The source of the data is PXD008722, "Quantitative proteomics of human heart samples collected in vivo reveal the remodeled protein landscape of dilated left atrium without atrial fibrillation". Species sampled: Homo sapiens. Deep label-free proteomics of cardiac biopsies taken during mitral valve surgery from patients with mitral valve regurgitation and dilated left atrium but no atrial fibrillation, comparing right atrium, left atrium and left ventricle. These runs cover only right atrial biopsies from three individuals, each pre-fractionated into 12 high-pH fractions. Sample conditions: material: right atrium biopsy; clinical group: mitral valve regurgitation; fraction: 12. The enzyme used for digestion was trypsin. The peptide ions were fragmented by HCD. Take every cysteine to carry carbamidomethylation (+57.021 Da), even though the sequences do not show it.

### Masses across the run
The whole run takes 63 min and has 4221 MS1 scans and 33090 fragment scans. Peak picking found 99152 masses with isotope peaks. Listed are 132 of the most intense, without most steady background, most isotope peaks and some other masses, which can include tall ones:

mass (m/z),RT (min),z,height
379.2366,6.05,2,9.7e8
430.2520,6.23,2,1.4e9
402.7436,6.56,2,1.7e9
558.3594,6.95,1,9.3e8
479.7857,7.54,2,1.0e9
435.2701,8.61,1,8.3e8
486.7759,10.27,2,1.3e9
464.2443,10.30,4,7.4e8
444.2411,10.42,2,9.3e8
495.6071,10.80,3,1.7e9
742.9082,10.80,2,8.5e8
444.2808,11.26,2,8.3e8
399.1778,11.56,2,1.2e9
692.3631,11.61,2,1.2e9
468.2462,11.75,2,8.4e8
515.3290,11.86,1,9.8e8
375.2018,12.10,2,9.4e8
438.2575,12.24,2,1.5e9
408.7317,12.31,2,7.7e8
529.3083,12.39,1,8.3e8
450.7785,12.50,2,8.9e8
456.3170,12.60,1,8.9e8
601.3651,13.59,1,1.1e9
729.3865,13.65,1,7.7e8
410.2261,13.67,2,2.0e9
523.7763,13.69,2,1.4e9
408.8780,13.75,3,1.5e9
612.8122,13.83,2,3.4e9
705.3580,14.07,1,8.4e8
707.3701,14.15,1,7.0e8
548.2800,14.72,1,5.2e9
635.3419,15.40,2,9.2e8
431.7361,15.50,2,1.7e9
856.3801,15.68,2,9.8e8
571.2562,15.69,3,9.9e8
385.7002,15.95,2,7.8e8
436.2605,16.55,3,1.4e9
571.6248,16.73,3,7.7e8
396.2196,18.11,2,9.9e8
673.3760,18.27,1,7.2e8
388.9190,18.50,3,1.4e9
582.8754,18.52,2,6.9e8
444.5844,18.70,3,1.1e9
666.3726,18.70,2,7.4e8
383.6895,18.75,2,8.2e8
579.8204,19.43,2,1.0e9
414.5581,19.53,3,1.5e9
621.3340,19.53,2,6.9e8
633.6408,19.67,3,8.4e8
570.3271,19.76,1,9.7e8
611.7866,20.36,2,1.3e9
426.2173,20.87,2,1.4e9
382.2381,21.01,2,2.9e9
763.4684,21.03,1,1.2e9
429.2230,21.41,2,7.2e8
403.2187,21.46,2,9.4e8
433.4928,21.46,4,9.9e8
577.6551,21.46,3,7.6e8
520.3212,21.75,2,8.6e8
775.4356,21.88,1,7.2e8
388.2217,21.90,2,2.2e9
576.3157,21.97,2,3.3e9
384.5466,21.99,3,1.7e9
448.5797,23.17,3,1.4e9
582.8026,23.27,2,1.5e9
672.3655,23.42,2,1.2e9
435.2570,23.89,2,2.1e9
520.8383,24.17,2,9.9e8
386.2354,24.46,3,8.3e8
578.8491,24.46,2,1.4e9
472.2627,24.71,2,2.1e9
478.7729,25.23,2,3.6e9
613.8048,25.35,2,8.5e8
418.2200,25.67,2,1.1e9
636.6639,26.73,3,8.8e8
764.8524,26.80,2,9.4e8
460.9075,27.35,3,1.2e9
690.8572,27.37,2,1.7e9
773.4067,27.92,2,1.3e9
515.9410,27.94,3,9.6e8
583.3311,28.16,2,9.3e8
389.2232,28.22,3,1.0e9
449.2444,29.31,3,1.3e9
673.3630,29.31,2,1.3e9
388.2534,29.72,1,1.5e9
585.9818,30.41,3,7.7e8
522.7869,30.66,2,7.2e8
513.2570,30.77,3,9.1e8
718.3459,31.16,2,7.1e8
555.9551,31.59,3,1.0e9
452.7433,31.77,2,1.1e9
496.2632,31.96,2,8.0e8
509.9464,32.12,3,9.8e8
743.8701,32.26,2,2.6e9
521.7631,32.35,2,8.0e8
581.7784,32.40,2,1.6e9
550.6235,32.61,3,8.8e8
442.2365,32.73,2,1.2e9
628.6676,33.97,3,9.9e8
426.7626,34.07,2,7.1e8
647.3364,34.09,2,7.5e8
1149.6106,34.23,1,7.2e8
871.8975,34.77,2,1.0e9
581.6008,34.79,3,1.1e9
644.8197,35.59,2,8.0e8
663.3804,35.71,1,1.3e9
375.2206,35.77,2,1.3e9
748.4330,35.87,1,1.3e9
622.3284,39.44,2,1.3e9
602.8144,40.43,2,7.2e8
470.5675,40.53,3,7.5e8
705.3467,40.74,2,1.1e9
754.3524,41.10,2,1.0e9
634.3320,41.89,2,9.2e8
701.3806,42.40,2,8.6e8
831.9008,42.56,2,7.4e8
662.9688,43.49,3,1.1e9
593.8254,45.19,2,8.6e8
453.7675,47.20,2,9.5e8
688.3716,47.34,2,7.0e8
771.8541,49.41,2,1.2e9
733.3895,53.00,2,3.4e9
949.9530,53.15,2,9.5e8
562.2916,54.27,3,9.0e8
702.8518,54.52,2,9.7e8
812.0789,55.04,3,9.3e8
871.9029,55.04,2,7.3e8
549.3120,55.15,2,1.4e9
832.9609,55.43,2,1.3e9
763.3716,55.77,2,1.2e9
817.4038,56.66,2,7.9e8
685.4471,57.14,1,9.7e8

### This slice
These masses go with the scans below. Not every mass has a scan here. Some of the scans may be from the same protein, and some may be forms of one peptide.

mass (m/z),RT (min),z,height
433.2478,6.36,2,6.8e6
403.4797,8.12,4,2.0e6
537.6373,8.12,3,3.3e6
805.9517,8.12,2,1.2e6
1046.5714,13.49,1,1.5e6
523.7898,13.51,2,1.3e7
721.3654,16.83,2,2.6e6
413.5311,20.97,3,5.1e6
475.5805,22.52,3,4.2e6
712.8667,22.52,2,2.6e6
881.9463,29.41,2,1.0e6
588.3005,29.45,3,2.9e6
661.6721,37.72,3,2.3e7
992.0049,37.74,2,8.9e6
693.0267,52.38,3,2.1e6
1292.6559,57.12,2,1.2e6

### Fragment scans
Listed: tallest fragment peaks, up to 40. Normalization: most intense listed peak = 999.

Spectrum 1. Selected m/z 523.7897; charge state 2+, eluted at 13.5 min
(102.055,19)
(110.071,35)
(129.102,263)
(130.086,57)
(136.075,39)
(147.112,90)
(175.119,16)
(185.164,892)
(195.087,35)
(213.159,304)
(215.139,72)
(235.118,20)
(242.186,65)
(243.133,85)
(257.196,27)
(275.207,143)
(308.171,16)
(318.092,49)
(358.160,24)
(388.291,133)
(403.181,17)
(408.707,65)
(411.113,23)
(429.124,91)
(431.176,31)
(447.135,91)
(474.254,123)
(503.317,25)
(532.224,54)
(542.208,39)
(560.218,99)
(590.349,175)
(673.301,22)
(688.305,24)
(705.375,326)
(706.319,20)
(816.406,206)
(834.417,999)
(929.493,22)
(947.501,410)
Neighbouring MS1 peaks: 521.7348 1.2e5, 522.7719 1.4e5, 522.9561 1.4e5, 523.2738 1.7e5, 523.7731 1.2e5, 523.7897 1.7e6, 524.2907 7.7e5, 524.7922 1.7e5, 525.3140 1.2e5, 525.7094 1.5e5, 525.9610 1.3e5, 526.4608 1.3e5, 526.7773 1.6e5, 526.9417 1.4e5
Explained peaks: 147.11 is y1+, 275.21 is y2+, 388.29 is y3+, 503.32 is y4+, 590.35 is y5+, 705.38 is y6+, 834.42 is y7+, 947.50 is y8+, 474.25 is y8++, 213.16 is b2+, 129.10 is y1-H2O+, 130.09 is y1-NH3+, 257.20 is y2-H2O+, 816.41 is y7-H2O+, 408.71 is y7-H2O++, 929.49 is y8-H2O+, 185.16 is a2+, 215.14 is int(LE-CO), 242.19 is int(LK), 243.13 is int(LE), 318.09 is int(DSD), 358.16 is int(LED), 431.18 is int(DSDL), 447.14 is int(EDSD), 102.06 is imm(E)
Call: VLEDSDLKK
Posterior probability: 99%
Source protein: Endoplasmic reticulum chaperone BiP (HSPA5, P11021)

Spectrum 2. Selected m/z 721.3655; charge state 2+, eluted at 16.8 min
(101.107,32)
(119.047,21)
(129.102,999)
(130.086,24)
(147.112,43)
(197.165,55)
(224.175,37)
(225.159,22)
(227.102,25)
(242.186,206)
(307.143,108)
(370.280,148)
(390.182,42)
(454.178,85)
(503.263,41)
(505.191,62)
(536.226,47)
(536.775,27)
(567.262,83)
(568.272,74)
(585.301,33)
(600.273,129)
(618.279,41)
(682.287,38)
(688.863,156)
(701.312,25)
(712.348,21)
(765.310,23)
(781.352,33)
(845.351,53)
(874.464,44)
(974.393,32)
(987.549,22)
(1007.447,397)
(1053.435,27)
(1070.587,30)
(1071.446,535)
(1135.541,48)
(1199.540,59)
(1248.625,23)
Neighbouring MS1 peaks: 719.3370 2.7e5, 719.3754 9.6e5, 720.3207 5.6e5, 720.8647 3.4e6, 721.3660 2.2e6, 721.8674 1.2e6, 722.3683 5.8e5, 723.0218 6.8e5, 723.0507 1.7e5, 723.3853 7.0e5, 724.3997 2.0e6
Explained peaks: 147.11 is y1+, 307.14 is y2+, 454.18 is y3+, 567.26 is y4+, 682.29 is y5+, 845.35 is y6+, 974.39 is y7+, 1071.45 is y8+, 536.23 is y8++, 1199.54 is y9+, 600.27 is y9++, 242.19 is b2+, 370.28 is b3+, 874.46 is b7+, 987.55 is b8+, 129.10 is y1-H2O+, 130.09 is y1-NH3+, 390.18 is y3-CH4SO+, 503.26 is y4-CH4SO+, 781.35 is y6-CH4SO+, 1007.45 is y8-CH4SO+, 1053.44 is y8-H2O+, 1135.54 is y9-CH4SO+, 568.27 is y9-CH4SO++, 1248.63 is y10-CH4SO+, 224.18 is b2-H2O+, 225.16 is b2-NH3+, 1070.59 is b9-CH4SO+, 101.11 is a1+, 688.86 is prec-CH4SO++, 712.35 is prec-NH3++, 227.10 is int(PE), 505.19 is int(PEYD), 618.28 is int(PEYDI), 765.31 is int(PEYDIM(ox))
Call: KLKPEYDIM(ox)CK picked at isotope +1
Posterior probability: 99%
Source protein: Obg-like ATPase 1 (OLA1, Q9NTK5)

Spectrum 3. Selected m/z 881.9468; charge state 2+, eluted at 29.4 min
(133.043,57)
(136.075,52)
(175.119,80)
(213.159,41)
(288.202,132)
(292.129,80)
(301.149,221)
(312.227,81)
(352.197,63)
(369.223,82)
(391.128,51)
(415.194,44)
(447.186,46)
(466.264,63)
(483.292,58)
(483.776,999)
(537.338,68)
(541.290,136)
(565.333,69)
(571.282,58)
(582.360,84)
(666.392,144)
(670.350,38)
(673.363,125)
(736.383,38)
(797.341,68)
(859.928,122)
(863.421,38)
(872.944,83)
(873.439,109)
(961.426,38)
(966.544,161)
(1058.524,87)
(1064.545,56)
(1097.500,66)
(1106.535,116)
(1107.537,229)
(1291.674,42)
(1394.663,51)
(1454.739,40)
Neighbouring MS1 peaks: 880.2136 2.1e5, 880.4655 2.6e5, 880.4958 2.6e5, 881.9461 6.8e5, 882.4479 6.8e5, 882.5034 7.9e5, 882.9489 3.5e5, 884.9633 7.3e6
Explained peaks: 175.12 is y1+, 369.22 is y3+, 666.39 is y6+, 966.54 is y9+, 483.78 is y9++, 541.29 is y10++, 736.38 is y14++, 292.13 is b2+, 797.34 is b7+, 1097.50 is b10+, 1394.66 is b13+, 352.20 is y3-NH3+, 1064.55 is y10-NH3+, 1291.67 is y13-NH3+, 1454.74 is y14-NH3+, 872.94 is prec-H2O++, 873.44 is prec-NH3++, 136.08 is imm(Y)
Call: YQYGGLN(deam)SGRPVTPPR
Posterior probability: 90%
Source protein: Serine/threonine-protein phosphatase PP1-beta catalytic subunit (PPP1CB, P62140)

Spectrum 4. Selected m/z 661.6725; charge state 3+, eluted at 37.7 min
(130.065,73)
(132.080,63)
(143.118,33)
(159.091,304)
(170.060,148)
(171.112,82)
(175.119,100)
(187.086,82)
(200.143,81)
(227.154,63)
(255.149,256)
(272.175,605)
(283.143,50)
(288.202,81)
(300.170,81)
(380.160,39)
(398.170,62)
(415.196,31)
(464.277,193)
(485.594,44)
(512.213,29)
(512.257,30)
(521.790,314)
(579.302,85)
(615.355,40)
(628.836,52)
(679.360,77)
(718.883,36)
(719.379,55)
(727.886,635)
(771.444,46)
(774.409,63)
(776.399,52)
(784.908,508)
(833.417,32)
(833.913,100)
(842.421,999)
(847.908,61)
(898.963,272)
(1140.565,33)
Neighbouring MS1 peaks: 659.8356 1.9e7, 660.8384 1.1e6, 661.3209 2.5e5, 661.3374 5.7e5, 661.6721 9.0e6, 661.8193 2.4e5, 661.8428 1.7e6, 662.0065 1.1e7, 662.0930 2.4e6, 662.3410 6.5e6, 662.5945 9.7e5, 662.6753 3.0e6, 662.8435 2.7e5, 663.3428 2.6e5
Explained peaks: 175.12 is y1+, 288.20 is y2+, 615.36 is y6+, 771.44 is y8+, 464.28 is y9++, 521.79 is y10++, 579.30 is y11++, 628.84 is y12++, 679.36 is y13++, 727.89 is y14++, 784.91 is y15++, 842.42 is y16++, 898.96 is y17++, 300.17 is b2+, 415.20 is b3+, 1140.57 is y11-NH3+, 718.88 is y14-H2O++, 719.38 is y14-NH3++, 776.40 is y15-NH3++, 833.42 is y16-H2O++, 833.91 is y16-NH3++, 512.21 is b4-NH3+, 272.18 is a2+, 159.09 is imm(W)
Call: WIDNPTVDDRGVGQAAIR
Posterior probability: 99%
Source protein: Vinculin (VCL, P18206)

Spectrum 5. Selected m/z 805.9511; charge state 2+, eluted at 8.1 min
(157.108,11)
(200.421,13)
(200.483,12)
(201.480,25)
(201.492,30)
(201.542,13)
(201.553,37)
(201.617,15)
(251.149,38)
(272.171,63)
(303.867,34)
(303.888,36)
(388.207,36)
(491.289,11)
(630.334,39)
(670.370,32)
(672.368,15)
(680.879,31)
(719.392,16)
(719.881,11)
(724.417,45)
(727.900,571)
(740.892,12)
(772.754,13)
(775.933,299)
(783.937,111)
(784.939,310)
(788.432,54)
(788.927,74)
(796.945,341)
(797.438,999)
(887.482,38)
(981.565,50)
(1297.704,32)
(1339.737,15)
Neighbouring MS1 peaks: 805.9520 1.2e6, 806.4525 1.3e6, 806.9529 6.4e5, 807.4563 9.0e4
Explained peaks: 272.17 is y2+, 724.42 is y6+, 981.57 is y8+, 491.29 is y8++, 680.88 is y11++, 251.15 is b2+, 388.21 is b3+, 630.33 is b5+, 887.48 is b7+, 1339.74 is b11+, 670.37 is b11++, 157.11 is y1-H2O+, 672.37 is y11-NH3++, 740.89 is y12-NH3++, 796.95 is prec-H2O++, 797.44 is prec-NH3++
Call: IHHLETRPAQRPR
Posterior probability: 90%
Source protein: Tyrosine 3-monooxygenase (TH, P07101)

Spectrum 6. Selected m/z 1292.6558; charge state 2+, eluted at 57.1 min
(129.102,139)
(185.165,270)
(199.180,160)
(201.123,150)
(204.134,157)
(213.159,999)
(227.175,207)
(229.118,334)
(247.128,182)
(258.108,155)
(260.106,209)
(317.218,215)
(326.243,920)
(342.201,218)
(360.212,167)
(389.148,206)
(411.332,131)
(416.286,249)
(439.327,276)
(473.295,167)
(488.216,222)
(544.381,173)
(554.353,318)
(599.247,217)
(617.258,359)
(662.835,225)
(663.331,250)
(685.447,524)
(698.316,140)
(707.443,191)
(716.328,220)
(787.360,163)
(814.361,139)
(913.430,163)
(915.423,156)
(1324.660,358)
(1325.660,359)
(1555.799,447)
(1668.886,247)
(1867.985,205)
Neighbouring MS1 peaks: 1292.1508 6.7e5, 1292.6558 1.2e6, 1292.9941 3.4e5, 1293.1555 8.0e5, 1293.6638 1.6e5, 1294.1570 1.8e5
Explained peaks: 204.13 is y2+, 317.22 is y3+, 416.29 is y4+, 544.38 is y5+, 707.44 is y6+, 1555.80 is y13+, 1668.89 is y14+, 1867.99 is y16+, 229.12 is b2+, 488.22 is b4+, 617.26 is b5+, 716.33 is b6+, 787.36 is b7+, 915.42 is b8+, 129.10 is y1-H2O+, 599.25 is b5-H2O+, 698.32 is b6-H2O+, 201.12 is a2+, 389.15 is int(MQE)
Call: EVMQEVAQLSQFDEELYKVIGK picked at isotope +1
Posterior probability: 99%
Source protein: Serine--tRNA ligase, cytoplasmic (SARS1, P49591)

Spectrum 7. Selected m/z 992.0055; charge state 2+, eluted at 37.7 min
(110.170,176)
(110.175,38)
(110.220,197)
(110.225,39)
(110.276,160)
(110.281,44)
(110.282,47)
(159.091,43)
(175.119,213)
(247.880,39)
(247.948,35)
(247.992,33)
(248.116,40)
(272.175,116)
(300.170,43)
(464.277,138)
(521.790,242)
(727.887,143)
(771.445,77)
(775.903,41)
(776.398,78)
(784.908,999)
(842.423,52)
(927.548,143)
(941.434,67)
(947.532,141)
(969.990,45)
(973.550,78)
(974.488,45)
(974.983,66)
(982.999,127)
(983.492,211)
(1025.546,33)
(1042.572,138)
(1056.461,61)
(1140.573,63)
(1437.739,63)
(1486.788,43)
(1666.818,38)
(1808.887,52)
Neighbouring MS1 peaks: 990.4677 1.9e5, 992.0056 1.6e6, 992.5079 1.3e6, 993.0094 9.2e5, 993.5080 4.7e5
Same neutral mass as scan 4, in a different charge state and at about the same time. The peaks in common include scan 4's b2+, y1+, y8+, y9++, y10++, y14++, y15++ and y16++.
Explained peaks: 175.12 is y1+, 771.45 is y8+, 927.55 is y9+, 464.28 is y9++, 1042.57 is y10+, 521.79 is y10++, 727.89 is y14++, 784.91 is y15++, 842.42 is y16++, 300.17 is b2+, 941.43 is b8+, 1056.46 is b9+, 1808.89 is b17+, 1025.55 is y10-NH3+, 1140.57 is y11-NH3+, 1437.74 is y14-NH3+, 775.90 is y15-H2O++, 776.40 is y15-NH3++, 1666.82 is y16-NH3+, 272.18 is a2+, 983.00 is prec-H2O++, 983.49 is prec-NH3++, 159.09 is imm(W)
Call: WIDNPTVDDRGVGQAAIR
Posterior probability: 90%
Source protein: Vinculin (VCL, P18206)

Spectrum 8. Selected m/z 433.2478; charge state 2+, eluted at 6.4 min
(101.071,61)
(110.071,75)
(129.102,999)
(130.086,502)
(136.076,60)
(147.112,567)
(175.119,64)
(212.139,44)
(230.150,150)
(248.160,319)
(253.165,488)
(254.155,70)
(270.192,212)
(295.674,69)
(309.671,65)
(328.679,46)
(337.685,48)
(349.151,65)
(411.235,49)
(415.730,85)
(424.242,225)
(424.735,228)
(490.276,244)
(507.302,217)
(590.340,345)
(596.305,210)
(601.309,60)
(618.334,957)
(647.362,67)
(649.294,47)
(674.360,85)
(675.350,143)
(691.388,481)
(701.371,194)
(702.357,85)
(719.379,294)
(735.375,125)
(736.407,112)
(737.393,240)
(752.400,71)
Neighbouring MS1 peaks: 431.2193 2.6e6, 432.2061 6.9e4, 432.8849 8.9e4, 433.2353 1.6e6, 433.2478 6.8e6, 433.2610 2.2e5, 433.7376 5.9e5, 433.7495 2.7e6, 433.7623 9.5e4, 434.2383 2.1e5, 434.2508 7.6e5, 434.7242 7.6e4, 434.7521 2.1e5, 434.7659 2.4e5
Explained peaks: 147.11 is y1+, 248.16 is y2+, 596.31 is y5+, 752.40 is y6+, 270.19 is b2+, 490.28 is b4+, 618.33 is b5+, 309.67 is b5++, 719.38 is b6+, 129.10 is y1-H2O+, 130.09 is y1-NH3+, 230.15 is y2-H2O+, 735.38 is y6-NH3+, 253.17 is b2-NH3+, 601.31 is b5-NH3+, 701.37 is b6-H2O+, 702.36 is b6-NH3+, 590.34 is a5+, 691.39 is a6+, 424.24 is prec-H2O++, 424.74 is prec-NH3++, 349.15 is int(YGQ), 101.07 is imm(Q), 136.08 is imm(Y)
Call: IRYGQTK
Posterior probability: 95%
Source protein: Serine--tRNA ligase, cytoplasmic (SARS1, P49591)

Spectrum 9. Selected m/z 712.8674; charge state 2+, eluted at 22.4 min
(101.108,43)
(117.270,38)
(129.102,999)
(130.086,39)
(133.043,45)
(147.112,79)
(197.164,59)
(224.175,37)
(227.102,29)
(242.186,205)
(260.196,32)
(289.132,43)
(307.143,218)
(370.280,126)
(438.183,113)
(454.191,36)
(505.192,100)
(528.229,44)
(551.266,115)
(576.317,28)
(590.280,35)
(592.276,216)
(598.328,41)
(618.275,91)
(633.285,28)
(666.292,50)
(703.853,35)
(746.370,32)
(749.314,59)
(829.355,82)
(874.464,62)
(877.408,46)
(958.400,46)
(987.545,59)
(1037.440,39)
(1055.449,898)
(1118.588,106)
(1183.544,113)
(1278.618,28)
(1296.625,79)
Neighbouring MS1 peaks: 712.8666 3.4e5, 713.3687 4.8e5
Explained peaks: 147.11 is y1+, 307.14 is y2+, 438.18 is y3+, 551.27 is y4+, 666.29 is y5+, 829.36 is y6+, 958.40 is y7+, 1055.45 is y8+, 528.23 is y8++, 1183.54 is y9+, 592.28 is y9++, 1296.63 is y10+, 242.19 is b2+, 370.28 is b3+, 874.46 is b7+, 987.55 is b8+, 1118.59 is b9+, 1278.62 is b10+, 129.10 is y1-H2O+, 130.09 is y1-NH3+, 289.13 is y2-H2O+, 1037.44 is y8-H2O+, 224.18 is b2-H2O+, 101.11 is a1+, 703.85 is prec-H2O++, 227.10 is int(PE), 505.19 is int(PEYD), 618.28 is int(PEYDI), 749.31 is int(PEYDIM), 133.04 is imm(C(cam))
Call: KLKPEYDIMCK
Posterior probability: 99%
Source protein: Obg-like ATPase 1 (OLA1, Q9NTK5)

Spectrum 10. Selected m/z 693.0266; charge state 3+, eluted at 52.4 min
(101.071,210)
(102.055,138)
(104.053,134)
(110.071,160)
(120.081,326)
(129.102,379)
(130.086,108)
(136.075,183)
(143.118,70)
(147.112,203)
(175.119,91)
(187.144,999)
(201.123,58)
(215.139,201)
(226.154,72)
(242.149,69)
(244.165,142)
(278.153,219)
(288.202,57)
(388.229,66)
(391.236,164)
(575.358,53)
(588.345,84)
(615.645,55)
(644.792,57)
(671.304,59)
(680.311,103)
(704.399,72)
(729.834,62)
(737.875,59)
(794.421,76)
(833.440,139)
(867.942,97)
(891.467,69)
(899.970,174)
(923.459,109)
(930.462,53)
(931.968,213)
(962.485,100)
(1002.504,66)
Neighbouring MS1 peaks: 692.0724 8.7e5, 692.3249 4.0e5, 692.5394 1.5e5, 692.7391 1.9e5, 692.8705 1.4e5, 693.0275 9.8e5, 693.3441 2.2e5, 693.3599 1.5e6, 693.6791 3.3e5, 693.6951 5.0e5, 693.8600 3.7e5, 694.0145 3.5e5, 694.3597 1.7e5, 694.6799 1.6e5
Explained peaks: 147.11 is y1+, 278.15 is y2+, 391.24 is y3+, 575.36 is y5+, 704.40 is y6+, 833.44 is y7+, 962.49 is y8+, 737.88 is y12++, 794.42 is y13++, 867.94 is y14++, 931.97 is y15++, 215.14 is b2+, 1002.50 is b8+, 129.10 is y1-H2O+, 130.09 is y1-NH3+, 899.97 is y15-CH4SO++, 923.46 is y15-NH3++, 187.14 is a2+, 242.15 is int(LQ), 101.07 is imm(Q), 102.06 is imm(E), 104.05 is imm(M)
Call: TLQM(ox)LRENLEEEAIIMK
Posterior probability: 99%
Source protein: NADH dehydrogenase [ubiquinone] 1 alpha subcomplex subunit 13 (NDUFA13, Q9P0J0)

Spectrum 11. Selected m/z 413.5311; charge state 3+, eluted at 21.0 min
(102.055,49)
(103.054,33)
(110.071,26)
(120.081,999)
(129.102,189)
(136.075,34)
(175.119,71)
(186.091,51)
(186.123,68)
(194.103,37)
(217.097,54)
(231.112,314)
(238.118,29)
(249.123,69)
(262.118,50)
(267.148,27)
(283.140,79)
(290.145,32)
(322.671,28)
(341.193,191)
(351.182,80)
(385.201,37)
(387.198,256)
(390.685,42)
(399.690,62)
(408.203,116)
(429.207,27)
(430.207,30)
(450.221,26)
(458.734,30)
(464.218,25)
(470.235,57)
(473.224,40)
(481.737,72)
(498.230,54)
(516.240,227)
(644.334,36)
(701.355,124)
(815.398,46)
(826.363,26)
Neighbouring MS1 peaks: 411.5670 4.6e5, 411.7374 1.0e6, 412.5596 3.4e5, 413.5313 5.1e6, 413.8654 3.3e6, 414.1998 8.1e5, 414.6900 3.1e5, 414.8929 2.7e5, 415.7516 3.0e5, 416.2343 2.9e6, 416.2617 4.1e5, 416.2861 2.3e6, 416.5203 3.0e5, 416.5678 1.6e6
Explained peaks: 175.12 is y1+, 290.15 is y2+, 387.20 is y3+, 194.10 is y3++, 516.24 is y4+, 644.33 is y5+, 322.67 is y5++, 701.36 is y6+, 351.18 is y6++, 815.40 is y7+, 408.20 is y7++, 481.74 is y8++, 498.23 is y4-H2O+, 399.69 is y7-NH3++, 473.22 is y8-NH3++, 102.06 is a1+, 249.12 is a2+, 186.12 is int(GK), 262.12 is int(FN), 429.21 is int(NGKE), 120.08 is imm(F)
Call: EFFNGKEPS(fo)R
Posterior probability: 90%
Source protein: Endoplasmic reticulum chaperone BiP (HSPA5, P11021)

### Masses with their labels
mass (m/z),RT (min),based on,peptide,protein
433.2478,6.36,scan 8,IRYGQTK,SARS1
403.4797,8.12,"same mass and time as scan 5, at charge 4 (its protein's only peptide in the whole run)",IHHLETRPAQRPR,TH (rests on one peptide)
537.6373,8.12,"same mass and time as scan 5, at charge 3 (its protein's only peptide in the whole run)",IHHLETRPAQRPR,TH (rests on one peptide)
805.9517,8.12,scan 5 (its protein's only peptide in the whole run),IHHLETRPAQRPR,TH (rests on one peptide)
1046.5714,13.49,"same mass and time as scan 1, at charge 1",VLEDSDLKK,HSPA5
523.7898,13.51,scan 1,VLEDSDLKK,HSPA5
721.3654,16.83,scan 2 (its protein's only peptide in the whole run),KLKPEYDIM(ox)CK picked at isotope +1,OLA1 (rests on one peptide)
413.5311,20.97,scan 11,EFFNGKEPS(fo)R,HSPA5
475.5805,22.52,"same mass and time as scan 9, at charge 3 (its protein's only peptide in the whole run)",KLKPEYDIMCK,OLA1 (rests on one peptide)
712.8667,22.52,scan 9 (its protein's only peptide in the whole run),KLKPEYDIMCK,OLA1 (rests on one peptide)
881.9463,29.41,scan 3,YQYGGLN(deam)SGRPVTPPR,PPP1CB
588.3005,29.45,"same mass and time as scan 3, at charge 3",YQYGGLN(deam)SGRPVTPPR,PPP1CB
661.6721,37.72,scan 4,WIDNPTVDDRGVGQAAIR,VCL
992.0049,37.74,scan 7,WIDNPTVDDRGVGQAAIR,VCL
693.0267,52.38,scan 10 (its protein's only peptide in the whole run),TLQM(ox)LRENLEEEAIIMK,NDUFA13 (rests on one peptide)
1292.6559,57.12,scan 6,EVMQEVAQLSQFDEELYKVIGK picked at isotope +1,SARS1

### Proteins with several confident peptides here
- Scans 1 and 11: 2 peptides of Endoplasmic reticulum chaperone BiP (HSPA5, P11021). These scans cover residues 345-353 and 377-386 of its 654 residues.
- Scans 6 and 8: 2 peptides of Serine--tRNA ligase, cytoplasmic (SARS1, P49591). These scans cover residues 232-253 and 408-414 of its 514 residues.